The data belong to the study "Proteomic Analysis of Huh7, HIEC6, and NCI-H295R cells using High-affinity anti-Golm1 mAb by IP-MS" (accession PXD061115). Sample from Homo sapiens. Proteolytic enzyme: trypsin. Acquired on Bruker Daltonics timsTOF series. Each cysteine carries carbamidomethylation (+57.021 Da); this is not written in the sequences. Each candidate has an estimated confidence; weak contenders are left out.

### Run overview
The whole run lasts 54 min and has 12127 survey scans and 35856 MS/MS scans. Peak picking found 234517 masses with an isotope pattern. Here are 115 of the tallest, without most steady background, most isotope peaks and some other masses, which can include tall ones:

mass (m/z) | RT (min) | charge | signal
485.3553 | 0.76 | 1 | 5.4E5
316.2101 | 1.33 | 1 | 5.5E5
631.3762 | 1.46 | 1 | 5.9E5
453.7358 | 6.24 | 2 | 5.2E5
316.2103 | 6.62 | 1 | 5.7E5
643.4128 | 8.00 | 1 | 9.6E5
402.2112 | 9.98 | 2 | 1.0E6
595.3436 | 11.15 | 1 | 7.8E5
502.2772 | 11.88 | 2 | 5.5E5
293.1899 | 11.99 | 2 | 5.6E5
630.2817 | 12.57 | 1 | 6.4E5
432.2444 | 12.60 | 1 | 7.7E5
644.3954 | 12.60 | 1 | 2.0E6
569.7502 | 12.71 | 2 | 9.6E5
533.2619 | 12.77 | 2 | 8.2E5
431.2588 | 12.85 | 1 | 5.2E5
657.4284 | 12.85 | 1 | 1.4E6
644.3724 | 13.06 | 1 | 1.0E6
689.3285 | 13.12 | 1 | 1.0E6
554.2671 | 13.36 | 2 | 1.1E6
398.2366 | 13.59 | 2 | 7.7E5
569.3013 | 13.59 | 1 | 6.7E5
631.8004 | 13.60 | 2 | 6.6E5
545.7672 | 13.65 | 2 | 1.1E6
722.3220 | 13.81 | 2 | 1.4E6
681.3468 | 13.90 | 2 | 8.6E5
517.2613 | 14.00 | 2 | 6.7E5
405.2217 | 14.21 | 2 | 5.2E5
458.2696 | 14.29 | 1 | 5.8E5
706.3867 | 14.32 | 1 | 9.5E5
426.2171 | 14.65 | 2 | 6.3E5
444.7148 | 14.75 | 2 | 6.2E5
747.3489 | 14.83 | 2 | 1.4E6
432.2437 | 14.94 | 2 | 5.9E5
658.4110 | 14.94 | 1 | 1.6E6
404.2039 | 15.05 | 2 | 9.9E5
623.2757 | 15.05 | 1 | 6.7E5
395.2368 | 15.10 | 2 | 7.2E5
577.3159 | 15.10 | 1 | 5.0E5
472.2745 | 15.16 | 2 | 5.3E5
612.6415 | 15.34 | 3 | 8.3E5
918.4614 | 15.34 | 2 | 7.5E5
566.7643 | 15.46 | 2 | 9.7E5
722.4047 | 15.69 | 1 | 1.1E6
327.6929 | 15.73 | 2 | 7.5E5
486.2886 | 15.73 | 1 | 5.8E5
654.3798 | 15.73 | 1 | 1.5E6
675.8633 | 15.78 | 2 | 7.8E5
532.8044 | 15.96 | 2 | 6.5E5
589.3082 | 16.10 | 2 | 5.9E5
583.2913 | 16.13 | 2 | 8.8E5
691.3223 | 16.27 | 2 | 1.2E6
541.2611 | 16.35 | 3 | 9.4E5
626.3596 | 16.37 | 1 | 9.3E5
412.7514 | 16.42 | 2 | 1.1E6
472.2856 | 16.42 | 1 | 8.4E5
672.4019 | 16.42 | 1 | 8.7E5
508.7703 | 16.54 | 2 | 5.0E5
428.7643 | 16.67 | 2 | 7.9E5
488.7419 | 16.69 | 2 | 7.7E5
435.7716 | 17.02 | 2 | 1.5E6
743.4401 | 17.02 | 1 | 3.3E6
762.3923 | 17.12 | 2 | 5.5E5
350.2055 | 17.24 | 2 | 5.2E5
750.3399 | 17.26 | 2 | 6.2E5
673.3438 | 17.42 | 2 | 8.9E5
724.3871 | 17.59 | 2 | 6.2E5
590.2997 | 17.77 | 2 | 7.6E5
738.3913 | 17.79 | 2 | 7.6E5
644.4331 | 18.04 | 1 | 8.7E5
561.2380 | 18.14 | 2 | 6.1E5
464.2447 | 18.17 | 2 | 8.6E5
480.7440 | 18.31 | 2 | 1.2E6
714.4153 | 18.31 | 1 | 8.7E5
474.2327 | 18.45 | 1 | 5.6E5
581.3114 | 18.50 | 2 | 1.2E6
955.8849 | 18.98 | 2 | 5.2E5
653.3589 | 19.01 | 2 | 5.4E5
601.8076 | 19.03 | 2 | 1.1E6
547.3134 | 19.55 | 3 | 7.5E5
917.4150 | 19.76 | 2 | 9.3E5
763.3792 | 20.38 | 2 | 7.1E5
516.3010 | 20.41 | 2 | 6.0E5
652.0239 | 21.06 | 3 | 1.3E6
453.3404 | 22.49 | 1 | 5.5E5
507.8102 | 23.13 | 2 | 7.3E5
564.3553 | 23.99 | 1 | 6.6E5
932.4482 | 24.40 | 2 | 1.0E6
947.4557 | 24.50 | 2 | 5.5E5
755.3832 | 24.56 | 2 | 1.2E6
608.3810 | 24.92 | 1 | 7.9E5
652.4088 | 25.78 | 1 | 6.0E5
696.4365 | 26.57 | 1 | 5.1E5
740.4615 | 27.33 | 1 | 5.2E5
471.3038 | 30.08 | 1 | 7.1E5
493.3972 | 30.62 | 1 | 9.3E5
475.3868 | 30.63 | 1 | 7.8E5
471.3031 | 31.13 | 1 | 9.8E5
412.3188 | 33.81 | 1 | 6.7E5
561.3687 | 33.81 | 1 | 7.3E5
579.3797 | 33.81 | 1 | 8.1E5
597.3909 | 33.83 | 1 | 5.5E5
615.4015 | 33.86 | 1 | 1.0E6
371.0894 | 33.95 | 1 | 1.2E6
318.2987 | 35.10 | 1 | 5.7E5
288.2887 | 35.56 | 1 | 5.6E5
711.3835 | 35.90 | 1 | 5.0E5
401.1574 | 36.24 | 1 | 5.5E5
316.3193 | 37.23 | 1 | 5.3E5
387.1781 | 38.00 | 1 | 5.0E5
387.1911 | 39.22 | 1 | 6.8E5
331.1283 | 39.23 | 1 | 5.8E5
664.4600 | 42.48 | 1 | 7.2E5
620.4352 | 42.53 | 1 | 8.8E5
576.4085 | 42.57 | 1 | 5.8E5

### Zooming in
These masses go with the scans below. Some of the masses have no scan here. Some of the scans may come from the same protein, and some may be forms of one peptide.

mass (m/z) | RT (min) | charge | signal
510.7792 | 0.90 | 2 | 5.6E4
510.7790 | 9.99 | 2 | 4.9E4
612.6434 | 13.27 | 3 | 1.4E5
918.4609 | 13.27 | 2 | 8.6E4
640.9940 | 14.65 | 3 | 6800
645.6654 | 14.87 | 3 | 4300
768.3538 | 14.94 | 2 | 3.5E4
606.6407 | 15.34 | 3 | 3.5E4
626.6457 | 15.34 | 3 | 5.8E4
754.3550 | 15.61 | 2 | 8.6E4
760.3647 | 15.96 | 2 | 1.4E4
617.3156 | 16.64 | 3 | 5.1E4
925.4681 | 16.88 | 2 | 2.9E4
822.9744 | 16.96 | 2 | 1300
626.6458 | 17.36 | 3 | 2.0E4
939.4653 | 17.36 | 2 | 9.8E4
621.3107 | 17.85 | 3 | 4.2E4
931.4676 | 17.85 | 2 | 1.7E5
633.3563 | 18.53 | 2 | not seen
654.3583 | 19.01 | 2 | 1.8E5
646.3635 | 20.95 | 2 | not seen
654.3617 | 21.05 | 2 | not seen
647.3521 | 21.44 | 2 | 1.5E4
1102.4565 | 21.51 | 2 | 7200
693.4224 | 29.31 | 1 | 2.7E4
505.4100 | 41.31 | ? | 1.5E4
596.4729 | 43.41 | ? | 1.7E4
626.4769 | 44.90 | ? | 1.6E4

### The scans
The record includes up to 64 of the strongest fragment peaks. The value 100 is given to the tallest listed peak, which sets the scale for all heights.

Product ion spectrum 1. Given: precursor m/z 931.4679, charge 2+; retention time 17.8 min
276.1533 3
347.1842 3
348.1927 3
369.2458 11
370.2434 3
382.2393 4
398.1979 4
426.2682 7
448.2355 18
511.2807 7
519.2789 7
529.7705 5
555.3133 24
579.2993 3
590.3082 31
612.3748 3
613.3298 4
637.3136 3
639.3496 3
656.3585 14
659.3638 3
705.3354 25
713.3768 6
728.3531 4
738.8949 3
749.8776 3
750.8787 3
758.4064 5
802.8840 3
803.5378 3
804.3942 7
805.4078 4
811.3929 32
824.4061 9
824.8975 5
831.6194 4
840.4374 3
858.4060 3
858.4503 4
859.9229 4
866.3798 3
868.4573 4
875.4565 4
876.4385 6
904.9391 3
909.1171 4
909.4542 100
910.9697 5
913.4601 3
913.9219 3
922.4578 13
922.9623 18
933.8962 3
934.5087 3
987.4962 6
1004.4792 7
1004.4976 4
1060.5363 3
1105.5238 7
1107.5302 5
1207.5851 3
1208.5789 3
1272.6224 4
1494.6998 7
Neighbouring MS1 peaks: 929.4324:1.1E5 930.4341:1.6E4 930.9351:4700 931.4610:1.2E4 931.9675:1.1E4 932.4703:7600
Marked peaks: {"276.1533": "y(2)", "347.1842": "y(3)", "369.2458": "b(3)", "426.2682": "b(4)", "448.2355": "y(4)", "519.2789": "y(5)", "529.7705": "b(10)++", "555.3133": "b(5)", "579.2993": "b(11)++", "590.3082": "y(6)", "656.3585": "b(6)", "705.3354": "y(7)", "749.8776": "b(15)-NH3++", "802.8840": "y(16)-NH3++", "804.3942": "y(8)", "811.3929": "y(16)++", "840.4374": "b(8)-H2O", "858.4060": "b(17)++", "858.4503": "b(8)", "875.4565": "y(9)", "922.4578": "parent-H2O++", "922.9623": "parent-NH3++", "987.4962": "b(9)", "1004.4976": "y(10)", "1105.5238": "y(11)", "1272.6224": "b(12)"}
Peptide: [Delta:H(2)C(2)]-TLKGETTTEAVDAATAEK, probability 0.85
Source protein: Immunoglobulin G-binding protein G (spg, P06654, Streptococcus sp.), a common contaminant

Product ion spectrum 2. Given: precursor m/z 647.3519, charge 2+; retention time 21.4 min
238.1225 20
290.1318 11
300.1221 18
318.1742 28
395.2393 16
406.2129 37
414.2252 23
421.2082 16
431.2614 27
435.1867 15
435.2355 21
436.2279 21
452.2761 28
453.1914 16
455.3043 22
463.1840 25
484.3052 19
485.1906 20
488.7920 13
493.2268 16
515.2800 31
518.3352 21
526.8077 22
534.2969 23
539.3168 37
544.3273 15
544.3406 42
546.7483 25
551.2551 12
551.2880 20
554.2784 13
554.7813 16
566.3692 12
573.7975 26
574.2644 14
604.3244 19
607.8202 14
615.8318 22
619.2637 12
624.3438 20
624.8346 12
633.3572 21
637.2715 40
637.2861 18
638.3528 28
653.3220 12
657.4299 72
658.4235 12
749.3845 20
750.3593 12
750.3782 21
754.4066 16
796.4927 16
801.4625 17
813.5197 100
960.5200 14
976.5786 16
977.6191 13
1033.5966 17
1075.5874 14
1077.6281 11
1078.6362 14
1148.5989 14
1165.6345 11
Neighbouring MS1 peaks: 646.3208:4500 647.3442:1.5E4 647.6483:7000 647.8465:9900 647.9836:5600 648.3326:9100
Marked peaks: {"290.1318": "a(3)", "300.1221": "b(3)-H2O", "318.1742": "y(3)", "421.2082": "TYK[Formyl] internal", "431.2614": "y(4)", "463.1840": "b(4)-H2O", "488.7920": "y(8)++", "539.3168": "y(9)++", "544.3406": "y(5)", "619.2637": "b(5)-H2O", "637.2861": "b(5)", "638.3528": "parent-H2O++", "657.4299": "y(6)", "750.3593": "b(6)", "796.4927": "y(7)-NH3", "813.5197": "y(7)", "976.5786": "y(8)", "1077.6281": "y(9)", "1078.6362": "y(9) 13C"}
Peptide: TDTYK[Formyl]LILNGK, probability 0.90
Source protein: Immunoglobulin G-binding protein G (spg, P06654, Streptococcus sp.), a common contaminant

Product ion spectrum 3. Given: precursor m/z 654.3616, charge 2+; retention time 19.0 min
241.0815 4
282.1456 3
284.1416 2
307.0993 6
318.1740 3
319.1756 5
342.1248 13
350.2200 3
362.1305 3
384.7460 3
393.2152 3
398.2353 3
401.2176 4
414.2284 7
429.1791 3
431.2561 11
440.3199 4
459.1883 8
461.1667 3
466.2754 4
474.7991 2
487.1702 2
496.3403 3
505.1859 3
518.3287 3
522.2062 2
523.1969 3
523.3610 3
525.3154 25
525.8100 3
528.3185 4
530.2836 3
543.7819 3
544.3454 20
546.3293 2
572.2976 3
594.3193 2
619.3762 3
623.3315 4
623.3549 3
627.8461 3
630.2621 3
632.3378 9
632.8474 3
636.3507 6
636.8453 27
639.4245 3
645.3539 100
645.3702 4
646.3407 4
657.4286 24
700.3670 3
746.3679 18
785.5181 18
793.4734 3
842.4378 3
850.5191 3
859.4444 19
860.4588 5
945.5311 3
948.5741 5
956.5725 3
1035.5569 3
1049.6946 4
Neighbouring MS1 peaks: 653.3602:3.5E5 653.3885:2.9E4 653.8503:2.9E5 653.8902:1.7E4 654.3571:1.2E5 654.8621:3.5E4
Relative to scan 2, the neutral mass is about 14.02 Da heavier. The peaks in common include scan 2's y(3), y(4), y(5) and y(6).
Marked peaks: {"241.0815": "b(2)-H2O", "318.1740": "y(3)", "342.1248": "b(3)-H2O", "384.7460": "y(7)-NH3++", "398.2353": "ILNG internal", "414.2284": "y(4)-NH3", "431.2561": "y(4)", "466.2754": "y(8)-NH3++", "474.7991": "y(8)++", "505.1859": "b(4)-H2O", "518.3287": "YKLI internal", "523.1969": "b(4)", "525.3154": "y(9)++", "543.7819": "b(9)-H2O++", "544.3454": "y(5)", "572.2976": "b(10)-H2O++", "645.3539": "parent-H2O++", "657.4286": "y(6)", "746.3679": "b(6)-H2O", "785.5181": "y(7)", "859.4444": "b(7)-H2O", "948.5741": "y(8)"}
Peptide: [Acetyl]-TDTYKLILNGK, probability 0.90
Source protein: Immunoglobulin G-binding protein G (spg, P06654, Streptococcus sp.), a common contaminant

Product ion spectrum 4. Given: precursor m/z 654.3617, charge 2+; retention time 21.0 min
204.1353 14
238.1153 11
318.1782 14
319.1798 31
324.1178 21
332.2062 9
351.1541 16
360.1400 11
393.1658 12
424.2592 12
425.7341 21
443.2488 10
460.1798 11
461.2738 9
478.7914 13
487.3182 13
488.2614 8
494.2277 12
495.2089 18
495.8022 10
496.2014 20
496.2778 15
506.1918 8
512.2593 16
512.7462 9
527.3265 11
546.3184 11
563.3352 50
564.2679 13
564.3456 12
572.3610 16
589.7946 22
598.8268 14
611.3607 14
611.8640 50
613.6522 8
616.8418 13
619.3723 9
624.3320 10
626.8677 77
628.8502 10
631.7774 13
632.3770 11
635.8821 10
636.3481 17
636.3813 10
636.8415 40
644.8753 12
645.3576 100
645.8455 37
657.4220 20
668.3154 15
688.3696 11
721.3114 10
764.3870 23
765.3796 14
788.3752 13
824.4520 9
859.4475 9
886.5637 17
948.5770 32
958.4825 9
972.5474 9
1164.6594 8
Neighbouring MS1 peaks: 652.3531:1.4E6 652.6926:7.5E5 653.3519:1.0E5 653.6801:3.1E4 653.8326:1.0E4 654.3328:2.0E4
The same precursor as scan 3, but 2 min later. Recurring here: that scan's y(3), y(6) and y(8).
Marked peaks: {"204.1353": "y(2)", "318.1782": "y(3)", "360.1400": "b(3)", "527.3265": "y(5)-NH3", "645.3576": "parent-H2O++", "645.8455": "parent-NH3++", "657.4220": "y(6)", "764.3870": "b(6)", "859.4475": "b(7)-H2O", "948.5770": "y(8)", "972.5474": "b(8)-H2O", "1164.6594": "y(10)"}
Peptide: [Acetyl]-TDTYKLILNGK, probability 0.85
Source protein: Immunoglobulin G-binding protein G (spg, P06654, Streptococcus sp.), a common contaminant

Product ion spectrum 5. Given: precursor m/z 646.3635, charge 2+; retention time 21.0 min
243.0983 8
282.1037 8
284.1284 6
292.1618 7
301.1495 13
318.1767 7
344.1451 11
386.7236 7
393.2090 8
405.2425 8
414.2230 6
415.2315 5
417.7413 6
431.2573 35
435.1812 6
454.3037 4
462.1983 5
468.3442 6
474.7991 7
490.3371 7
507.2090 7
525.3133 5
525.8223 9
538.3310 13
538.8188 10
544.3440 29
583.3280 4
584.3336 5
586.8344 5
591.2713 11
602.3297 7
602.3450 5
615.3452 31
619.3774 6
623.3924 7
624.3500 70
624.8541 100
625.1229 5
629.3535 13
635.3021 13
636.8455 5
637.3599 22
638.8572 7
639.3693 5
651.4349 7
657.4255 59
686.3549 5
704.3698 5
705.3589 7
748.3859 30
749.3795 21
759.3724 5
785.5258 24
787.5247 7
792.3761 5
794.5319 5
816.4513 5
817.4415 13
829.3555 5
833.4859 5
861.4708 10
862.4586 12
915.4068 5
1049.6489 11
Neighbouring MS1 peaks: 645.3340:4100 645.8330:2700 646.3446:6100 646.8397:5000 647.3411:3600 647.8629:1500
Against scan 2, this peptide measures about 1.98 Da lighter. Shared peaks include scan 2's y(3), y(4), y(5) and y(6). Shifted by that mass: scan 2's b(5) to 635.3021, b(6) to 748.3859.
Marked peaks: {"243.0983": "b(2)", "301.1495": "y(3)-NH3", "318.1767": "y(3)", "344.1451": "b(3)", "431.2573": "y(4)", "454.3037": "LILN internal", "474.7991": "y(8)++", "507.2090": "b(4)", "525.3133": "y(9)++", "544.3440": "y(5)", "635.3021": "b(5)", "637.3599": "parent-H2O++", "657.4255": "y(6)", "748.3859": "b(6)", "785.5258": "y(7)", "861.4708": "b(7)", "1049.6489": "y(9)"}
Peptide: [Delta:H(2)C(2)]-TDTYKLILNGK, probability 0.85
Source protein: Immunoglobulin G-binding protein G (spg, P06654, Streptococcus sp.), a common contaminant

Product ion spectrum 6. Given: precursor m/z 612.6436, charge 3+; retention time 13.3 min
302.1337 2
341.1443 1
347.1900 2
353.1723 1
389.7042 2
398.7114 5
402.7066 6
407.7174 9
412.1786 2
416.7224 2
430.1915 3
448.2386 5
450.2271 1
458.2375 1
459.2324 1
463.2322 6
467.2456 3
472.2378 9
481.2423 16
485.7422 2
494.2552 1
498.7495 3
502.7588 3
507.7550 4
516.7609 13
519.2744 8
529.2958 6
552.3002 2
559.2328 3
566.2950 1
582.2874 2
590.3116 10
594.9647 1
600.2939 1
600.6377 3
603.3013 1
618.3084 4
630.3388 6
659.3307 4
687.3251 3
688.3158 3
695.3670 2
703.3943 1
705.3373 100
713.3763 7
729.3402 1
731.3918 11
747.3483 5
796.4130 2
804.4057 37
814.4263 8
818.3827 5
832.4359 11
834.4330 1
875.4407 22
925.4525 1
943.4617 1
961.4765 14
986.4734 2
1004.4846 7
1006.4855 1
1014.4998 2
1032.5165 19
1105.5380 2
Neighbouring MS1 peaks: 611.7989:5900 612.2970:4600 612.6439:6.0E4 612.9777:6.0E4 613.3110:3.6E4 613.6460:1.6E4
Relative to scan 1, the neutral mass is about 26.01 Da lighter. Shared peaks include that scan's y(4), y(5), y(6), y(7), y(8), y(9), y(10) and y(11). Shifted by that mass, divided by the ion's charge: that scan's b(5) to 529.2958, b(6) to 630.3388, b(8) to 832.4359, b(9) to 961.4765, b(10)++ to 516.7609.
Marked peaks: {"302.1337": "TEA internal", "347.1900": "y(3)", "353.1723": "y(7)++", "402.7066": "y(8)++", "407.7174": "b(8)-H2O++", "416.7224": "b(8)++", "448.2386": "y(4)", "472.2378": "b(9)-H2O++", "481.2423": "b(9)++", "507.7550": "b(10)-H2O++", "516.7609": "b(10)++", "519.2744": "y(5)", "529.2958": "b(5)", "566.2950": "b(11)++", "590.3116": "y(6)", "630.3388": "b(6)", "659.3307": "b(13)++", "687.3251": "y(7)-H2O", "688.3158": "y(7)-NH3", "703.3943": "a(7)", "705.3373": "y(7)", "713.3763": "b(7)-H2O", "731.3918": "b(7)", "747.3483": "y(15)++", "804.4057": "y(8)", "814.4263": "b(8)-H2O", "832.4359": "b(8)", "875.4407": "y(9)", "943.4617": "b(9)-H2O", "961.4765": "b(9)", "986.4734": "y(10)-H2O", "1004.4846": "y(10)", "1014.4998": "b(10)-H2O", "1032.5165": "b(10)", "1105.5380": "y(11)"}
Peptide: TLKGETTTEAVDAATAEK, probability 0.99
Source protein: Immunoglobulin G-binding protein G (spg, P06654, Streptococcus sp.), a common contaminant

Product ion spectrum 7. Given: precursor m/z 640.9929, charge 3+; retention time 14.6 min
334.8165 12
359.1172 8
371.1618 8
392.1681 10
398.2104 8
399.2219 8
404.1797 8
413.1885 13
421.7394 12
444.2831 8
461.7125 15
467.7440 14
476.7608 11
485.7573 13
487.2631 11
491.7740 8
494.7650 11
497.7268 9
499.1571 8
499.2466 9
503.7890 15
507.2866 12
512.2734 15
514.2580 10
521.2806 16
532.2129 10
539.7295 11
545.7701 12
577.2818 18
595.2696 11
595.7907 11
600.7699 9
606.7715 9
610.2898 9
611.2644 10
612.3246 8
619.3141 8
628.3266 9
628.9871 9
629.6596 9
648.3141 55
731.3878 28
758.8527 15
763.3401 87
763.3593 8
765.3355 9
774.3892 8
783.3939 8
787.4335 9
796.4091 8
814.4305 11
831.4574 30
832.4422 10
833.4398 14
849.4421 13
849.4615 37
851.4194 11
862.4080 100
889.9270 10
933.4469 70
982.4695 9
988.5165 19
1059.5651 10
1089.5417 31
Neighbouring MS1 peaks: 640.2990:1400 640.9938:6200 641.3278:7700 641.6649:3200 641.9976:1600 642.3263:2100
Marked peaks: {"485.7573": "b(9)-H2O++", "494.7650": "b(9)++", "512.2734": "b(5)-NH3", "521.2806": "b(10)-H2O++", "577.2818": "y(5)", "595.7907": "y(11)++", "612.3246": "b(6)-H2O", "628.3266": "b(12)-H2O++", "648.3141": "y(6)", "731.3878": "b(7)", "763.3401": "y(7)", "814.4305": "b(8)-H2O", "832.4422": "b(8)", "862.4080": "y(8)", "933.4469": "y(9)", "988.5165": "b(9)", "1059.5651": "b(10)", "1089.5417": "y(10)"}
Peptide: TLKGETTTK[Formyl]AVDAETAEK, probability 0.40
Source protein: Immunoglobulin G-binding protein G (spg, P06654, Streptococcus sp.), a common contaminant, if the peptide is right

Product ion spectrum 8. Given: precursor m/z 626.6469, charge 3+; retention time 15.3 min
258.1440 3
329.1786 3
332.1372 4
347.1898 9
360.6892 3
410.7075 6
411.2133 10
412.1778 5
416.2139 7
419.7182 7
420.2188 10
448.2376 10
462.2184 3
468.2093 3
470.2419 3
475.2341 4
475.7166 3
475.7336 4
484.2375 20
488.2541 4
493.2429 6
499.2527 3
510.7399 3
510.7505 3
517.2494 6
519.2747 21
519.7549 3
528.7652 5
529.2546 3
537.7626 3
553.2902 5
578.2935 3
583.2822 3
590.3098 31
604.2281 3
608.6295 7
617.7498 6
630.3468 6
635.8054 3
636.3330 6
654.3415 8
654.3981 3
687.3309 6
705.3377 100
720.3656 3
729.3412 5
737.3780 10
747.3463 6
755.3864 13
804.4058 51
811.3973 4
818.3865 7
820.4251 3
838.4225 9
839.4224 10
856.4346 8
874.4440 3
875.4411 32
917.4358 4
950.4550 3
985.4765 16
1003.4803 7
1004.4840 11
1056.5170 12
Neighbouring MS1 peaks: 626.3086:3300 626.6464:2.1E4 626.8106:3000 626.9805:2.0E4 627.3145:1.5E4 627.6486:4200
Relative to scan 6, the neutral mass is about 42.01 Da heavier. The peaks in common include that scan's y(4), y(5), y(6), y(7), y(8), y(9), y(10) and y(15)++. Moved by the same mass, divided by the ion's charge: that scan's b(8) to 874.4440, b(9) to 1003.4803, b(10)++ to 537.7626.
Marked peaks: {"258.1440": "y(2)-H2O", "329.1786": "y(3)-H2O", "347.1898": "y(3)", "416.2139": "KGET internal", "448.2376": "y(4)", "493.2429": "b(9)-H2O++", "519.2747": "y(5)", "528.7652": "b(10)-H2O++", "529.2546": "b(10)-NH3++", "537.7626": "b(10)++", "553.2902": "b(5)-H2O", "578.2935": "b(11)-H2O++", "590.3098": "y(6)", "635.8054": "b(12)-H2O++", "654.3415": "b(6)-H2O", "687.3309": "y(7)-H2O", "705.3377": "y(7)", "747.3463": "y(15)++", "755.3864": "b(7)-H2O", "804.4058": "y(8)", "811.3973": "y(16)++", "856.4346": "b(8)-H2O", "874.4440": "b(8)", "875.4411": "y(9)", "985.4765": "b(9)-H2O", "1003.4803": "b(9)", "1004.4840": "y(10)", "1056.5170": "b(10)-H2O"}
Peptide: [Acetyl]-TLKGETTTEAVDAATAEK, probability 0.75; else TLK[Acetyl]GETTTEAVDAATAEK, probability 0.05
Localization is not certain.
Source protein: Immunoglobulin G-binding protein G (spg, P06654, Streptococcus sp.), a common contaminant, if the peptide is right

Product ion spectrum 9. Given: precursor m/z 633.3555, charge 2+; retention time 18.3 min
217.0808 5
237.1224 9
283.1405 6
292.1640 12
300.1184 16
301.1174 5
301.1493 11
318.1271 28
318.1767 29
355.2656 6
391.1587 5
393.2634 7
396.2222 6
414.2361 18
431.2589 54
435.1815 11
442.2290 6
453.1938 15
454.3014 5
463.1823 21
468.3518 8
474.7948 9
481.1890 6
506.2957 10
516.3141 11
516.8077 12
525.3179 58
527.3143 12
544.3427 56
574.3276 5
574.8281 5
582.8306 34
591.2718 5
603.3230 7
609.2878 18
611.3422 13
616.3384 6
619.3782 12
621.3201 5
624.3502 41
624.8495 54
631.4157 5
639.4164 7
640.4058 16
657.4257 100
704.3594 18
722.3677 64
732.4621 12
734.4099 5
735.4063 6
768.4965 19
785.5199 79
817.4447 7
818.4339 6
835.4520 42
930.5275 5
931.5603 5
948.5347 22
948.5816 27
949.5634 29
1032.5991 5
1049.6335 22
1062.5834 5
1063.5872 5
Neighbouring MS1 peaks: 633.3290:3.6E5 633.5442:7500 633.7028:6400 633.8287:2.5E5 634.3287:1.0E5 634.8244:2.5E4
Relative to scan 5, the neutral mass is about 26.02 Da lighter. Shared peaks include scan 5's y(3), y(4), y(5), y(6), y(7), y(8)++, y(9) and y(9)++. Moved by the same mass: scan 5's b(2) to 217.0808, b(3) to 318.1271, b(4) to 481.1890, b(5) to 609.2878, b(6) to 722.3677.
Marked peaks: {"217.0808": "b(2)", "292.1640": "YK internal", "300.1184": "b(3)-H2O", "301.1493": "y(3)-NH3", "318.1271": "b(3)", "318.1767": "y(3)", "355.2656": "KLI internal", "393.2634": "y(7)++", "414.2361": "y(4)-NH3", "431.2589": "y(4)", "453.1938": "a(4)", "454.3014": "LILN internal", "463.1823": "b(4)-H2O", "468.3518": "KLIL internal", "474.7948": "y(8)++", "481.1890": "b(4)", "506.2957": "TYKL internal", "516.3141": "y(9)-H2O++", "516.8077": "y(9)-NH3++", "525.3179": "y(9)++", "527.3143": "y(5)-NH3", "544.3427": "y(5)", "582.8306": "y(10)++", "591.2718": "b(5)-H2O", "609.2878": "b(5)", "624.3502": "parent-H2O++", "624.8495": "parent-H2O++ 13C", "640.4058": "y(6)-NH3", "657.4257": "y(6)", "704.3594": "b(6)-H2O", "722.3677": "b(6)", "768.4965": "y(7)-NH3", "785.5199": "y(7)", "817.4447": "b(7)-H2O", "835.4520": "b(7)", "930.5275": "b(8)-H2O", "931.5603": "y(8)-NH3", "948.5347": "b(8)", "948.5816": "y(8)", "1032.5991": "y(9)-NH3", "1049.6335": "y(9)", "1062.5834": "b(9)", "1063.5872": "b(9) 13C"}
Peptide: TDTYKLILNGK, probability 0.99
Source protein: Immunoglobulin G-binding protein G (spg, P06654, Streptococcus sp.), a common contaminant

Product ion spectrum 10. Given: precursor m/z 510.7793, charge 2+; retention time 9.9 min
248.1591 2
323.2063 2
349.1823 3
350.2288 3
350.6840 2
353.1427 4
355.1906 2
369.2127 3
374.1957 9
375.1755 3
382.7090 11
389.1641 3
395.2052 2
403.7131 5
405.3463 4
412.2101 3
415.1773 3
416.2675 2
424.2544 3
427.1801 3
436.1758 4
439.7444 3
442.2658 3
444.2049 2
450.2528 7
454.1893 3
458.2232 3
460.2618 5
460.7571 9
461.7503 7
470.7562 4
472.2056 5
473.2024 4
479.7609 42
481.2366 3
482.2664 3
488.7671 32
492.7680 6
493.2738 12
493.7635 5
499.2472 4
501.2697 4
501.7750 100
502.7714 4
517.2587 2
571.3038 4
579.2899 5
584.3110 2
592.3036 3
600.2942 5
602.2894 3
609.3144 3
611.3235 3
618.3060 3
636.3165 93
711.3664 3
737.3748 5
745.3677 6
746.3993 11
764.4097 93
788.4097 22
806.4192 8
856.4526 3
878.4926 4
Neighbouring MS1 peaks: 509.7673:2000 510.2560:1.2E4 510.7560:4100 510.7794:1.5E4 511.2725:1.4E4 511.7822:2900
Marked peaks: {"248.1591": "y(2)", "374.1957": "y(7)-NH3++", "382.7090": "y(7)++", "389.1641": "GETT internal", "424.2544": "b(4)-H2O", "442.2658": "b(4)", "450.2528": "y(4)", "501.7750": "parent-H2O++", "571.3038": "b(5)", "579.2899": "y(5)", "618.3060": "y(6)-H2O", "636.3165": "y(6)", "746.3993": "y(7)-H2O", "764.4097": "y(7)"}
Peptide: [Acetyl]-TLKGETTTK, probability 0.80
Source protein: Immunoglobulin G-binding protein G (spg, P06654, Streptococcus sp.), a common contaminant, if the peptide is right

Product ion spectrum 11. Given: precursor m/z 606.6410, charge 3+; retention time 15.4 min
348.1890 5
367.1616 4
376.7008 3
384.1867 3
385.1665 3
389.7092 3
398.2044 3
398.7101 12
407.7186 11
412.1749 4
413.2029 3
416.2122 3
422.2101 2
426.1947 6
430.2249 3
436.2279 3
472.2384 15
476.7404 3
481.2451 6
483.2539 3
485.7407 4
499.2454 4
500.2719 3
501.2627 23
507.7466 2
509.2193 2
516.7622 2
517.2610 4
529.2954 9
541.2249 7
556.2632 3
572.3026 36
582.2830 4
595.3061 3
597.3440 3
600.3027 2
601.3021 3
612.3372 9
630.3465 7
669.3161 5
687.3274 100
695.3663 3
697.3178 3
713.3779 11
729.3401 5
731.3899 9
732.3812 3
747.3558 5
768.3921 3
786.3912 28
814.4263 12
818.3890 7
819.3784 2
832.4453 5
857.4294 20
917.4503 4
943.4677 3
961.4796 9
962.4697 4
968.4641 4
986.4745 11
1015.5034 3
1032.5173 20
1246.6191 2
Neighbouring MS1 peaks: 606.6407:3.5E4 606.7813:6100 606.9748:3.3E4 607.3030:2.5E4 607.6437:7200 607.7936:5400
Relative to scan 6, this peptide measures about 18.01 Da lighter. Recurring here: that scan's b(5), b(6), b(7), b(8), b(9), b(9)++, b(10) and b(10)++. Moved by the same mass: that scan's y(4) to 430.2249, y(5) to 501.2627, y(6) to 572.3026, y(7) to 687.3274, y(8) to 786.3912.
Marked peaks: {"407.7186": "b(8)-H2O++", "413.2029": "y(4)-NH3", "416.2122": "KGET internal", "430.2249": "y(4)", "472.2384": "b(9)-H2O++", "481.2451": "b(9)++", "483.2539": "y(5)-H2O", "501.2627": "y(5)", "516.7622": "b(10)++", "529.2954": "b(5)", "572.3026": "y(6)", "612.3372": "b(6)-H2O", "630.3465": "b(6)", "669.3161": "y(7)-H2O", "687.3274": "y(7)", "713.3779": "b(7)-H2O", "729.3401": "y(15)-H2O++", "731.3899": "b(7)", "768.3921": "y(8)-H2O", "786.3912": "y(8)", "814.4263": "b(8)-H2O", "832.4453": "b(8)", "857.4294": "y(9)", "943.4677": "b(9)-H2O", "961.4796": "b(9)", "968.4641": "y(10)-H2O", "986.4745": "y(10)", "1015.5034": "b(10)-NH3", "1032.5173": "b(10)", "1246.6191": "b(12)"}
Peptide: TLKGETTTEAVDAAT[Dehydrated]AEK, probability 0.80; else TLKGETTTEAVDAATAE[Dehydrated]K, probability 0.10
Localization is not certain.
Source protein: Immunoglobulin G-binding protein G (spg, P06654, Streptococcus sp.), a common contaminant

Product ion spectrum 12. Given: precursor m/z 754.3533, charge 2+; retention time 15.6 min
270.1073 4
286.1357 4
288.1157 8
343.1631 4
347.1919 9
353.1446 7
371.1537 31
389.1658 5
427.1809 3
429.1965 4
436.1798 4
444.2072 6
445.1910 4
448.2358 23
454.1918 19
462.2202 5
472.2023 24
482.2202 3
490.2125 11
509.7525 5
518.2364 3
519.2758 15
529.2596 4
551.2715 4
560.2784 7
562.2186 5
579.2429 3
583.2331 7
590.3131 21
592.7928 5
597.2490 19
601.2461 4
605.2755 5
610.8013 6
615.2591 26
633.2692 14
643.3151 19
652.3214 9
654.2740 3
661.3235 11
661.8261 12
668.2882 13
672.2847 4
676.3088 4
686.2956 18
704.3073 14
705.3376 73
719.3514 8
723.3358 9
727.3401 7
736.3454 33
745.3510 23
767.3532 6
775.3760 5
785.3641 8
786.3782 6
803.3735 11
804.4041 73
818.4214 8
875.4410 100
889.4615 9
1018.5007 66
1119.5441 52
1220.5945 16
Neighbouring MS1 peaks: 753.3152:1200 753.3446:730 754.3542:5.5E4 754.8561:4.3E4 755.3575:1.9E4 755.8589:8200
Compared with scan 6, this peptide measures about 328.22 Da lighter. The peaks in common include scan 6's y(3), y(4), y(5), y(6), y(7), y(8) and y(9). Shifted by that mass: that scan's b(9) to 633.2692 (b(6) here), b(10) to 704.3073 (b(7) here).
Marked peaks: {"270.1073": "b(3)-H2O", "286.1357": "AVD internal", "288.1157": "b(3)", "347.1919": "y(3)", "371.1537": "b(4)-H2O", "389.1658": "b(4)", "429.1965": "E[Methyl]AVD internal", "448.2358": "y(4)", "462.2202": "a(5)", "472.2023": "b(5)-H2O", "490.2125": "b(5)", "509.7525": "y(10)++", "519.2758": "y(5)", "551.2715": "y(11)-H2O++", "560.2784": "y(11)++", "590.3131": "y(6)", "605.2755": "a(6)", "610.8013": "y(12)++", "615.2591": "b(6)-H2O", "633.2692": "b(6)", "652.3214": "y(13)-H2O++", "661.3235": "y(13)++", "661.8261": "y(13)++ 13C", "676.3088": "a(7)", "686.2956": "b(7)-H2O", "704.3073": "b(7)", "705.3376": "y(7)", "745.3510": "parent-H2O++", "775.3760": "a(8)", "785.3641": "b(8)-H2O", "803.3735": "b(8)", "804.4041": "y(8)", "875.4410": "y(9)", "1018.5007": "y(10)", "1119.5441": "y(11)", "1220.5945": "y(12)"}
Peptide: GETTTE[Methyl]AVDAATAEK, probability 0.90
Source protein: Immunoglobulin G-binding protein G (spg, P06654, Streptococcus sp.), a common contaminant

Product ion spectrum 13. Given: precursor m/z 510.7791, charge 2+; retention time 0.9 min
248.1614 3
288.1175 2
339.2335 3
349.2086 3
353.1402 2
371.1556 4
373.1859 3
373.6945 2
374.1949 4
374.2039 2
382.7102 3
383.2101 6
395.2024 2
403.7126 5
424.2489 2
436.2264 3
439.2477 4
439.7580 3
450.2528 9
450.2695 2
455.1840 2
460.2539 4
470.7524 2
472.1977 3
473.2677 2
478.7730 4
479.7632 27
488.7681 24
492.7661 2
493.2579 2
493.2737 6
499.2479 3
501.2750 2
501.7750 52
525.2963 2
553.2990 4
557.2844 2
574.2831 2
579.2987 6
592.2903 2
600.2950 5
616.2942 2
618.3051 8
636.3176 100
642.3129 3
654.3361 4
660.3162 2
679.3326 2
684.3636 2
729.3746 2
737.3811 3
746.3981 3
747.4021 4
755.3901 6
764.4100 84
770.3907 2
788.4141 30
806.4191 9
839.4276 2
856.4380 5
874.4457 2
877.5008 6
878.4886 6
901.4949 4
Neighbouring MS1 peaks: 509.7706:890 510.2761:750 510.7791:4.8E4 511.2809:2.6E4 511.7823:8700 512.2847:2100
Marked peaks: {"248.1614": "y(2)", "288.1175": "GET internal", "349.2086": "y(3)", "374.1949": "y(7)-NH3++", "382.7102": "y(7)++", "424.2489": "b(4)-H2O", "439.2477": "y(8)++", "450.2528": "y(4)", "501.7750": "parent-H2O++", "553.2990": "b(5)-H2O", "579.2987": "y(5)", "618.3051": "y(6)-H2O", "636.3176": "y(6)", "654.3361": "b(6)-H2O", "746.3981": "y(7)-H2O", "747.4021": "y(7)-NH3", "755.3901": "b(7)-H2O", "764.4100": "y(7)", "856.4380": "b(8)-H2O", "874.4457": "b(8)", "877.5008": "y(8)"}
Peptide: [Acetyl]-TLKGETTTK, probability 0.90
Source protein: Immunoglobulin G-binding protein G (spg, P06654, Streptococcus sp.), a common contaminant

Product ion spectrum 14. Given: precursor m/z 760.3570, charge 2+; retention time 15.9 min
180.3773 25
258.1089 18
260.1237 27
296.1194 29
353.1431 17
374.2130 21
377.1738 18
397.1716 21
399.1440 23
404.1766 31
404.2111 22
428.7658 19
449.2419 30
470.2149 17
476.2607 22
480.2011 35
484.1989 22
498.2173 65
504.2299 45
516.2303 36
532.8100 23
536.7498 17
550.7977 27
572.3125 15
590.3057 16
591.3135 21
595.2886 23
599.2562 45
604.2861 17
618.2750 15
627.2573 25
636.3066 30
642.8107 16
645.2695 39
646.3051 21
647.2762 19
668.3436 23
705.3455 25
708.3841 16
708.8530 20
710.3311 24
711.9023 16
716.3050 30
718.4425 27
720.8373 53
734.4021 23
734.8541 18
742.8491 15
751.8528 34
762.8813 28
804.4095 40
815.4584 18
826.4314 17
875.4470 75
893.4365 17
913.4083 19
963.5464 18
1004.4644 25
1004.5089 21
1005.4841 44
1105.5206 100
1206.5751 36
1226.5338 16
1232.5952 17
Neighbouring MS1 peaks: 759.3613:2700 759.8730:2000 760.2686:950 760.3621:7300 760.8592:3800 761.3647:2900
Compared with scan 1, this peptide measures about 342.22 Da lighter. The peaks in common include that scan's y(6), y(7), y(8), y(9), y(10) and y(11). Shifted by that mass: scan 1's b(8) to 516.2303 (b(5) here), b(9) to 645.2695 (b(6) here).
Marked peaks: {"258.1089": "DAA internal", "296.1194": "b(3)-H2O", "397.1716": "b(4)-H2O", "498.2173": "b(5)-H2O", "516.2303": "b(5)", "572.3125": "y(6)-H2O", "590.3057": "y(6)", "595.2886": "y(12)-NH3++", "627.2573": "b(6)-H2O", "645.2695": "b(6)", "705.3455": "y(7)", "710.3311": "y(14)-NH3++", "716.3050": "b(7)", "751.8528": "parent-NH3++", "804.4095": "y(8)", "875.4470": "y(9)", "1004.5089": "y(10)", "1105.5206": "y(11)", "1206.5751": "y(12)", "1226.5338": "b(13)-H2O"}
Peptide: [Delta:H(2)C(2)]-GETTTEAVDAATAEK, probability 0.90
Source protein: Immunoglobulin G-binding protein G (spg, P06654, Streptococcus sp.), a common contaminant

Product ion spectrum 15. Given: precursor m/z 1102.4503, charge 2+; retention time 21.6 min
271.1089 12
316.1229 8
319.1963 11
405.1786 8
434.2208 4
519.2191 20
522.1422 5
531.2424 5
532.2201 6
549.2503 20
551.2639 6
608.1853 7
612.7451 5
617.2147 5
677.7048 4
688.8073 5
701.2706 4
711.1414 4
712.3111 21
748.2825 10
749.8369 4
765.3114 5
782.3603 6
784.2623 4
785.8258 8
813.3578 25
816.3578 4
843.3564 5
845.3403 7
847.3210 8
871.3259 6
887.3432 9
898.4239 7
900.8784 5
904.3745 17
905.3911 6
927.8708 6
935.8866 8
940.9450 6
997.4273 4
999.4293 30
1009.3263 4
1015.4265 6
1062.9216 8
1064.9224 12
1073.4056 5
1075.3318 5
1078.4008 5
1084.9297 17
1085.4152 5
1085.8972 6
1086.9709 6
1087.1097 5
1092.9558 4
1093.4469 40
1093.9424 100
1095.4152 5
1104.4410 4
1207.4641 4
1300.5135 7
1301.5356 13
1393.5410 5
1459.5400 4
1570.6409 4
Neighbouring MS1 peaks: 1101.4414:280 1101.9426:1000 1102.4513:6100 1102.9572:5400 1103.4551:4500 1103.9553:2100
Marked peaks: {"316.1229": "b(2)-H2O", "319.1963": "y(3)", "405.1786": "b(3)", "434.2208": "y(4)", "519.2191": "b(4)", "531.2424": "y(5)-H2O", "532.2201": "y(5)-NH3", "549.2503": "y(5)", "617.2147": "b(5)-NH3", "712.3111": "y(6)", "748.2825": "b(6)", "785.8258": "y(14)++", "813.3578": "y(7)", "843.3564": "y(15)++", "887.3432": "b(8)-NH3", "904.3745": "b(8)", "935.8866": "y(17)++", "999.4293": "y(8)", "1093.4469": "parent-H2O++", "1093.9424": "parent-NH3++", "1300.5135": "y(11)", "1570.6409": "y(14)"}
Peptide: [Acetyl]-QYANDNGVDGEWTYDDATK, probability 0.90
Source protein: Immunoglobulin G-binding protein G (spg, P06654, Streptococcus sp.), a common contaminant

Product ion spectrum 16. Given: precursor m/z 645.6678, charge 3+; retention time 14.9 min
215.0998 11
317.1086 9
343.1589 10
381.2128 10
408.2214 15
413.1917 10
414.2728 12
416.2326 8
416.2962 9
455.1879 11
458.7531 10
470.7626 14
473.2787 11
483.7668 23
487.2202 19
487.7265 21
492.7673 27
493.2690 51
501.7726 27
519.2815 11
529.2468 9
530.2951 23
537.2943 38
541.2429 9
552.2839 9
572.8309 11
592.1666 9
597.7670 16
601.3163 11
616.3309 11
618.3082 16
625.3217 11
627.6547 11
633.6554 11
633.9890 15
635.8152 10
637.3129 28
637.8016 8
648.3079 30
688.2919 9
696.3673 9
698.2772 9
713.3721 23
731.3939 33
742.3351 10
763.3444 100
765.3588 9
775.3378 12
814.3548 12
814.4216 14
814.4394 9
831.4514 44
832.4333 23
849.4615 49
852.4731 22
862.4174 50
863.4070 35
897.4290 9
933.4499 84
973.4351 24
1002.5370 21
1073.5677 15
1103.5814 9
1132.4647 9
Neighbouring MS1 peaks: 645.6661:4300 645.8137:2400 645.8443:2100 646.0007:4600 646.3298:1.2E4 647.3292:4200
Marked peaks: {"215.0998": "VD internal", "492.7673": "b(9)-H2O++", "493.2690": "b(9)-NH3++", "501.7726": "b(9)++", "537.2943": "b(10)++", "552.2839": "y(10)++", "648.3079": "y(6)", "713.3721": "b(7)-H2O", "731.3939": "b(7)", "763.3444": "y(7)", "814.4216": "b(8)-H2O", "832.4333": "b(8)", "862.4174": "y(8)", "933.4499": "y(9)", "1002.5370": "b(9)", "1073.5677": "b(10)"}
Peptide: TLKGETTTK[Acetyl]AVDAETAEK, probability 0.40
Source protein: Immunoglobulin G-binding protein G (spg, P06654, Streptococcus sp.), a common contaminant, if the peptide is right

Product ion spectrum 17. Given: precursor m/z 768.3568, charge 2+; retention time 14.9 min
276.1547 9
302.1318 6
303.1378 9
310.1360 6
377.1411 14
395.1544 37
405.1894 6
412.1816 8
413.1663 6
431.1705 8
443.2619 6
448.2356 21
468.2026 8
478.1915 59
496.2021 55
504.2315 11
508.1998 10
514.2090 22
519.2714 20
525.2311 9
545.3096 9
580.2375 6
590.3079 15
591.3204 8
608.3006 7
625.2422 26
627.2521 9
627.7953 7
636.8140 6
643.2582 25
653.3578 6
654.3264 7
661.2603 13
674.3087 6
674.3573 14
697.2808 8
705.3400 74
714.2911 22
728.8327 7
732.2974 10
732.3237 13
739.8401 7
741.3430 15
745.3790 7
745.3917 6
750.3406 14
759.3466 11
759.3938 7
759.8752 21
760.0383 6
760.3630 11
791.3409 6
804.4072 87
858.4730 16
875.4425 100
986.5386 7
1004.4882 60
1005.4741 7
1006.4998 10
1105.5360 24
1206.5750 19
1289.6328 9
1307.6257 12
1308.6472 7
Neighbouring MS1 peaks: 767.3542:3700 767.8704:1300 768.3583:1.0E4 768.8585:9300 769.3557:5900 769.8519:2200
Compared with scan 14, this peptide measures about 16.00 Da heavier. Shared peaks include that scan's y(6), y(7), y(8), y(9), y(10), y(11) and y(12). Shifted by that mass: that scan's b(6) to 661.2603, b(7) to 732.2974.
Marked peaks: {"276.1547": "y(2)", "302.1318": "a(3)", "413.1663": "b(4)-H2O", "431.1705": "b(4)", "448.2356": "y(4)", "514.2090": "b(5)-H2O", "519.2714": "y(5)", "590.3079": "y(6)", "643.2582": "b(6)-H2O", "654.3264": "y(13)++", "661.2603": "b(6)", "705.3400": "y(7)", "714.2911": "b(7)-H2O", "732.2974": "b(7)", "759.3466": "parent-H2O++", "804.4072": "y(8)", "875.4425": "y(9)", "1004.4882": "y(10)", "1105.5360": "y(11)", "1206.5750": "y(12)", "1289.6328": "y(13)-H2O", "1307.6257": "y(13)"}
Peptide: [Acetyl]-GETTTEAVDAATAEK, probability 0.65
Source protein: Immunoglobulin G-binding protein G (spg, P06654, Streptococcus sp.), a common contaminant, if the peptide is right

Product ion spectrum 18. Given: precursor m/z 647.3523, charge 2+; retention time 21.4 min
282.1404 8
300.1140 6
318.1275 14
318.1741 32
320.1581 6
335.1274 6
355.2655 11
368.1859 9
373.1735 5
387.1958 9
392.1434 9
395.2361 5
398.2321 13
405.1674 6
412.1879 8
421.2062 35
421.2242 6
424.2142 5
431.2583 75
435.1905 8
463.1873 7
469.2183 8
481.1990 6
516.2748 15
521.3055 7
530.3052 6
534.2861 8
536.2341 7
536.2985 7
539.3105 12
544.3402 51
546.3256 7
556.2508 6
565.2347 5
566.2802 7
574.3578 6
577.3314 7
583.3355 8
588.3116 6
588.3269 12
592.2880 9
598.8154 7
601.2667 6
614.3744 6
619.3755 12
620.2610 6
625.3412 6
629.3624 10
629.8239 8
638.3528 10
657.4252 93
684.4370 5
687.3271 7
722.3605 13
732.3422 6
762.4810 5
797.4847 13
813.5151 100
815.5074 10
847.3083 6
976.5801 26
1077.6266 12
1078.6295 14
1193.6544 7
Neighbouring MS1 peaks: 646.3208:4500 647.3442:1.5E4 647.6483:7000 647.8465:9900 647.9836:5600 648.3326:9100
The same precursor as scan 2 and at about the same time. The peaks in common include scan 2's y(3), y(4), y(5), y(6), y(7), y(8), y(9) and y(9)++.
Marked peaks: {"300.1140": "b(3)-H2O", "318.1275": "b(3)", "318.1741": "y(3)", "320.1581": "YK[Formyl] internal", "421.2062": "TYK[Formyl] internal", "431.2583": "y(4)", "463.1873": "b(4)-H2O", "481.1990": "b(4)", "530.3052": "y(9)-H2O++", "534.2861": "TYK[Formyl]L internal", "536.2341": "DTYK[Formyl] internal", "539.3105": "y(9)++", "544.3402": "y(5)", "546.3256": "YK[Formyl]LI internal", "588.3116": "y(10)-NH3++", "620.2610": "b(5)-NH3", "638.3528": "parent-H2O++", "657.4252": "y(6)", "732.3422": "b(6)-H2O", "813.5151": "y(7)", "976.5801": "y(8)", "1077.6266": "y(9)", "1078.6295": "y(9) 13C"}
Peptide: TDTYK[Formyl]LILNGK, probability 0.90
Source protein: Immunoglobulin G-binding protein G (spg, P06654, Streptococcus sp.), a common contaminant

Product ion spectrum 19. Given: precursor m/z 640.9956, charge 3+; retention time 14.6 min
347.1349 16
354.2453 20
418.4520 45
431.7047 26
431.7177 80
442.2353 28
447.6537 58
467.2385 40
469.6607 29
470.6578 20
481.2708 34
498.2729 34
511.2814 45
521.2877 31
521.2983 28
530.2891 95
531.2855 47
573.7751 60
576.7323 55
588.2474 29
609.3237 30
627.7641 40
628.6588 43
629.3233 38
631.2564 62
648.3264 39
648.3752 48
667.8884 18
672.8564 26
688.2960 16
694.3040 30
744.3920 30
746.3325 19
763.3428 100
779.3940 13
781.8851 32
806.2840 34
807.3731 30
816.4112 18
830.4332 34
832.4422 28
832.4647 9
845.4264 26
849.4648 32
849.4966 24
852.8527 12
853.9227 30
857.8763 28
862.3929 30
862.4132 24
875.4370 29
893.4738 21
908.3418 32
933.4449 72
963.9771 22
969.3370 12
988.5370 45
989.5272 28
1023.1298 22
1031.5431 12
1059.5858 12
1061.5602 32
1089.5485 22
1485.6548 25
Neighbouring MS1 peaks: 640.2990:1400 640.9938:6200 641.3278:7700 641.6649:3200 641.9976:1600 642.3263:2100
Marked peaks: {"431.7177": "y(8)++", "467.2385": "y(9)++", "511.2814": "b(5)-H2O", "521.2877": "b(10)-H2O++", "530.2891": "b(10)++", "648.3264": "y(6)", "672.8564": "b(13)++", "746.3325": "y(7)-NH3", "763.3428": "y(7)", "779.3940": "b(15)-NH3++", "832.4422": "b(8)", "845.4264": "y(16)-NH3++", "853.9227": "y(16)++", "862.4132": "y(8)", "933.4449": "y(9)", "988.5370": "b(9)", "1059.5858": "b(10)", "1089.5485": "y(10)"}
Peptide: TLKGETTTK[Formyl]AVDAETAEK, probability 0.40
Source protein: Immunoglobulin G-binding protein G (spg, P06654, Streptococcus sp.), a common contaminant, if the peptide is right

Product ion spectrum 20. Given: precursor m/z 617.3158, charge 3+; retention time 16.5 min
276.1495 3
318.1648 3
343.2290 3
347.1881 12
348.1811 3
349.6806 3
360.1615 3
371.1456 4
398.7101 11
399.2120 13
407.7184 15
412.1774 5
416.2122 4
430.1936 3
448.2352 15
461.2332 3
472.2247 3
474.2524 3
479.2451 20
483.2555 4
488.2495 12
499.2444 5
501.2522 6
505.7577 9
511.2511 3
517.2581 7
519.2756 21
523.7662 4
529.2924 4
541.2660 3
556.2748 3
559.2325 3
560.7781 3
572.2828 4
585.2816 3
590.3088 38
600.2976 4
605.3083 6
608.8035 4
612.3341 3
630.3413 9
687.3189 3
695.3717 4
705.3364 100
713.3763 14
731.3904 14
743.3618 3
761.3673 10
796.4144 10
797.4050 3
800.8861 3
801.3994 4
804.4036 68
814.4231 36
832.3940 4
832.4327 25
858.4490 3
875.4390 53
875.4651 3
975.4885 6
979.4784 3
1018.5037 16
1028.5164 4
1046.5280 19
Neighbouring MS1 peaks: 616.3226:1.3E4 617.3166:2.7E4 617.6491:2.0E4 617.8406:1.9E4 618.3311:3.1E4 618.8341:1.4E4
Against scan 6, the neutral mass is about 14.02 Da heavier. The peaks in common include scan 6's b(8), y(3), y(4), y(5), y(6), y(7), y(8) and y(9). Shifted by that mass, divided by the ion's charge: scan 6's b(9) to 975.4885, b(9)++ to 488.2495, b(10) to 1046.5280, b(10)++ to 523.7662, y(10) to 1018.5037.
Marked peaks: {"276.1495": "y(2)", "343.2290": "b(3)", "347.1881": "y(3)", "407.7184": "b(8)-H2O++", "416.2122": "KGET internal", "448.2352": "y(4)", "479.2451": "b(9)-H2O++", "488.2495": "b(9)++", "519.2756": "y(5)", "523.7662": "b(10)++", "529.2924": "b(5)", "590.3088": "y(6)", "612.3341": "b(6)-H2O", "630.3413": "b(6)", "687.3189": "y(7)-H2O", "705.3364": "y(7)", "713.3763": "b(7)-H2O", "731.3904": "b(7)", "743.3618": "b(15)-H2O++", "804.4036": "y(8)", "814.4231": "b(8)-H2O", "832.4327": "b(8)", "875.4390": "y(9)", "975.4885": "b(9)", "1018.5037": "y(10)", "1028.5164": "b(10)-H2O", "1046.5280": "b(10)"}
Peptide: TLKGETTTE[Methyl]AVDAATAEK, probability 0.90
Source protein: Immunoglobulin G-binding protein G (spg, P06654, Streptococcus sp.), a common contaminant

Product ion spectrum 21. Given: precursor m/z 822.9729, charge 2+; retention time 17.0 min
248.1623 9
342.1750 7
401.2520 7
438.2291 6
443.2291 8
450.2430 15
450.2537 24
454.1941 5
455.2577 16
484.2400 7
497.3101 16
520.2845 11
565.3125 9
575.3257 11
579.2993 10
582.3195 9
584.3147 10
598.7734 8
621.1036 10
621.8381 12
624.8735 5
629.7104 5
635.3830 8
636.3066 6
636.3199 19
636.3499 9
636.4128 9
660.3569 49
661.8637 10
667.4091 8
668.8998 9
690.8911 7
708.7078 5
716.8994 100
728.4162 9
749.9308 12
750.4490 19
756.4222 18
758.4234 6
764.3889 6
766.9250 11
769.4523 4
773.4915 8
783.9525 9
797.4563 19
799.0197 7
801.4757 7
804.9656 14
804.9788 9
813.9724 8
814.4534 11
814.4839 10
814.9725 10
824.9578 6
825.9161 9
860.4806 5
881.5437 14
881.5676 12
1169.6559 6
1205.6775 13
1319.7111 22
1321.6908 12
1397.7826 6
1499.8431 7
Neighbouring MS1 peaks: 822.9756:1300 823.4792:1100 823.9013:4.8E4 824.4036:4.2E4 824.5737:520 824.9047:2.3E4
Compared with scan 13, the neutral mass is about 624.39 Da heavier. Shared peaks include scan 13's y(2), y(4), y(5) and y(6).
Marked peaks: {"248.1623": "y(2)", "342.1750": "NGK[Acetyl] internal", "450.2537": "y(4)", "455.2577": "INGK[Acetyl] internal", "497.3101": "b(5)", "579.2993": "y(5)", "636.3199": "y(6)", "660.3569": "y(12)++", "667.4091": "b(6)", "690.8911": "b(13)-NH3++", "716.8994": "y(13)++", "749.9308": "b(14)++", "750.4490": "b(7)-H2O", "813.9724": "parent-H2O++", "814.4534": "parent-NH3++", "860.4806": "y(8)-NH3", "881.5437": "b(8)", "1205.6775": "y(11)", "1319.7111": "y(12)", "1397.7826": "b(13)"}
Peptide: LVINGK[Acetyl]TLKGETTTK, probability 0.85
Source protein: Immunoglobulin G-binding protein G (spg, P06654, Streptococcus sp.), a common contaminant

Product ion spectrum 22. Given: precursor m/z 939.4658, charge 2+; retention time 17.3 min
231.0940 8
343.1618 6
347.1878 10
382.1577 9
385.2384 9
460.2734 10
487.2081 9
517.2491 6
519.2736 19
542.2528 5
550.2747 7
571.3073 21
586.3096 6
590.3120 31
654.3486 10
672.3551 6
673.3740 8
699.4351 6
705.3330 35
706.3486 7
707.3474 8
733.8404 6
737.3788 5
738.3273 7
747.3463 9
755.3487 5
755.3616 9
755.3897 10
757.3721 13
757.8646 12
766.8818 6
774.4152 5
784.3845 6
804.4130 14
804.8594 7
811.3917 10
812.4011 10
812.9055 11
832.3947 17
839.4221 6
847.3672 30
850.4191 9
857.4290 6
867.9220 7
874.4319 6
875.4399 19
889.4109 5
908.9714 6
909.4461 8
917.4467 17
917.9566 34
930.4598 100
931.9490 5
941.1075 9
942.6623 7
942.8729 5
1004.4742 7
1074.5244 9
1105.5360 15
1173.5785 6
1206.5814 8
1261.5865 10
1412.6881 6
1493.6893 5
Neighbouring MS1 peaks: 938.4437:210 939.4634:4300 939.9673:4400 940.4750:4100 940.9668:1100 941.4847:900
Compared with scan 6, the neutral mass is about 42.01 Da heavier. Shared peaks include scan 6's y(5), y(6), y(7), y(8), y(9), y(10), y(11) and y(15)++. Shifted by that mass: that scan's b(5) to 571.3073, b(6) to 672.3551, b(8) to 874.4319, b(10) to 1074.5244.
Marked peaks: {"231.0940": "ET internal", "347.1878": "y(3)", "385.2384": "b(3)", "519.2736": "y(5)", "571.3073": "b(5)", "590.3120": "y(6)", "654.3486": "b(6)-H2O", "672.3551": "b(6)", "705.3330": "y(7)", "707.3474": "b(14)-NH3++", "738.3273": "y(15)-H2O++", "747.3463": "y(15)++", "755.3897": "b(7)-H2O", "757.3721": "b(15)-H2O++", "757.8646": "b(15)-NH3++", "804.4130": "y(8)", "811.3917": "y(16)++", "857.4290": "b(8)-NH3", "867.9220": "y(17)++", "874.4319": "b(8)", "875.4399": "y(9)", "930.4598": "parent-H2O++", "1004.4742": "y(10)", "1074.5244": "b(10)", "1105.5360": "y(11)", "1173.5785": "b(11)", "1206.5814": "y(12)", "1412.6881": "b(14)-H2O", "1493.6893": "y(15)"}
Peptide: [Acetyl]-TLKGETTTEAVDAATAEK, probability 0.85
Source protein: Immunoglobulin G-binding protein G (spg, P06654, Streptococcus sp.), a common contaminant

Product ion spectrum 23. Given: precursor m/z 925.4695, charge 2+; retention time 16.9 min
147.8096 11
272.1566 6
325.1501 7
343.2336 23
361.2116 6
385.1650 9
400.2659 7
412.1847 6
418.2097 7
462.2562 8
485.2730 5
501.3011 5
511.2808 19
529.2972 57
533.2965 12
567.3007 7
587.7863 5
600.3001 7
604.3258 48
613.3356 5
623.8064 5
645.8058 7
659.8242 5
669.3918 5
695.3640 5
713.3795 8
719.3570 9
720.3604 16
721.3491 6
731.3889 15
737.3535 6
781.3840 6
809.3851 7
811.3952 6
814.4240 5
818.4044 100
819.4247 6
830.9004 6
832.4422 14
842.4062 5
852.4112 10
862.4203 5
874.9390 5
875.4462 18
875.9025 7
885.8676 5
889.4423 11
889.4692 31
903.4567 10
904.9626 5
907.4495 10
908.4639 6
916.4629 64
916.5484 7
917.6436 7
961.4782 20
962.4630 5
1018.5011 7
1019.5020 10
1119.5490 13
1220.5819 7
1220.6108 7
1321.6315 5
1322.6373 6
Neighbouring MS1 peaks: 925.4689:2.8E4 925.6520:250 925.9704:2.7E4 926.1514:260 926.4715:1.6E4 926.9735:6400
Same neutral mass as scan 20, in a different charge state and at about the same time. A modification may sit on another residue here, which would move the fragments between the two sites. Recurring here: that scan's b(3), b(5), b(7), b(8) and y(10).
Marked peaks: {"272.1566": "y(2)-H2O", "343.2336": "b(3)", "361.2116": "y(3)", "462.2562": "y(4)", "501.3011": "a(5)", "511.2808": "b(5)-H2O", "529.2972": "b(5)", "533.2965": "y(5)", "604.3258": "y(6)", "623.8064": "b(12)++", "713.3795": "b(7)-H2O", "719.3570": "y(7)", "731.3889": "b(7)", "814.4240": "b(8)-H2O", "818.4044": "y(16)++", "832.4422": "b(8)", "852.4112": "b(17)++", "874.9390": "y(17)++", "889.4692": "y(9)", "916.4629": "parent-H2O++", "961.4782": "b(9)", "1018.5011": "y(10)", "1119.5490": "y(11)", "1220.6108": "y(12)", "1321.6315": "y(13)", "1322.6373": "y(13) 13C"}
Peptide: TLKGETTTEAVDAATAE[Methyl]K, probability 0.90
Source protein: Immunoglobulin G-binding protein G (spg, P06654, Streptococcus sp.), a common contaminant

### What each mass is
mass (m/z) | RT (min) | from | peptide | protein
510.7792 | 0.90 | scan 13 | [Acetyl]-TLKGETTTK | spg of Streptococcus sp., a contaminant
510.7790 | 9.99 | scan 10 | [Acetyl]-TLKGETTTK (uncertain) | spg of Streptococcus sp., a contaminant, if the peptide is right
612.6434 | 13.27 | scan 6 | TLKGETTTEAVDAATAEK | spg of Streptococcus sp., a contaminant
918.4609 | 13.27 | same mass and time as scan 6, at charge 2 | TLKGETTTEAVDAATAEK | spg of Streptococcus sp., a contaminant
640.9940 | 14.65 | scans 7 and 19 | TLKGETTTK[Formyl]AVDAETAEK (only a guess) | spg of Streptococcus sp., a contaminant, if the peptide is right
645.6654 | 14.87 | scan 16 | TLKGETTTK[Acetyl]AVDAETAEK (only a guess) | spg of Streptococcus sp., a contaminant, if the peptide is right
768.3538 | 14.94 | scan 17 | [Acetyl]-GETTTEAVDAATAEK (uncertain) | spg of Streptococcus sp., a contaminant, if the peptide is right
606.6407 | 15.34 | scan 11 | TLKGETTTEAVDAAT[Dehydrated]AEK (site uncertain) | spg of Streptococcus sp., a contaminant
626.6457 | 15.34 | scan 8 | [Acetyl]-TLKGETTTEAVDAATAEK (uncertain) | spg of Streptococcus sp., a contaminant, if the peptide is right
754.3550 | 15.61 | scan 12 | GETTTE[Methyl]AVDAATAEK | spg of Streptococcus sp., a contaminant
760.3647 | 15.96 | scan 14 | [Delta:H(2)C(2)]-GETTTEAVDAATAEK | spg of Streptococcus sp., a contaminant
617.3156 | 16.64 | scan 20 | TLKGETTTE[Methyl]AVDAATAEK | spg of Streptococcus sp., a contaminant
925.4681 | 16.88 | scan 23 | TLKGETTTEAVDAATAE[Methyl]K | spg of Streptococcus sp., a contaminant
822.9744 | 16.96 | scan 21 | LVINGK[Acetyl]TLKGETTTK | spg of Streptococcus sp., a contaminant
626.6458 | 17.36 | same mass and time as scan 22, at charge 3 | [Acetyl]-TLKGETTTEAVDAATAEK | spg of Streptococcus sp., a contaminant
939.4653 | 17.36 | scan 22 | [Acetyl]-TLKGETTTEAVDAATAEK | spg of Streptococcus sp., a contaminant
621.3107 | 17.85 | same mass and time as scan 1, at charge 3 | [Delta:H(2)C(2)]-TLKGETTTEAVDAATAEK | spg of Streptococcus sp., a contaminant
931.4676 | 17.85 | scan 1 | [Delta:H(2)C(2)]-TLKGETTTEAVDAATAEK | spg of Streptococcus sp., a contaminant
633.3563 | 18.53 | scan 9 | TDTYKLILNGK | spg of Streptococcus sp., a contaminant
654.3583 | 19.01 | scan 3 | [Acetyl]-TDTYKLILNGK | spg of Streptococcus sp., a contaminant
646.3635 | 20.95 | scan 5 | [Delta:H(2)C(2)]-TDTYKLILNGK | spg of Streptococcus sp., a contaminant
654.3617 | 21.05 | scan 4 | [Acetyl]-TDTYKLILNGK | spg of Streptococcus sp., a contaminant
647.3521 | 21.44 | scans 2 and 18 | TDTYK[Formyl]LILNGK | spg of Streptococcus sp., a contaminant
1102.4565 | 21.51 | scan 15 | [Acetyl]-QYANDNGVDGEWTYDDATK | spg of Streptococcus sp., a contaminant
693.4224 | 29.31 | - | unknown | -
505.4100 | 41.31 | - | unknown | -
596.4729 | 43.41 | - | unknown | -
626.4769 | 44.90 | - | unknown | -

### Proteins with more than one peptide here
- Scans 1, 2, 3, 4, 5, 6, 9, 11, 12, 13, 14, 15, 18, 20, 21, 22 and 23: 6 peptides of Immunoglobulin G-binding protein G (spg, P06654, Streptococcus sp.), a common contaminant. These scans cover residues 226-254, 258-276 and 301-315 of its 448 residues. Scans 7, 8, 10, 16, 17 and 19 may belong here too.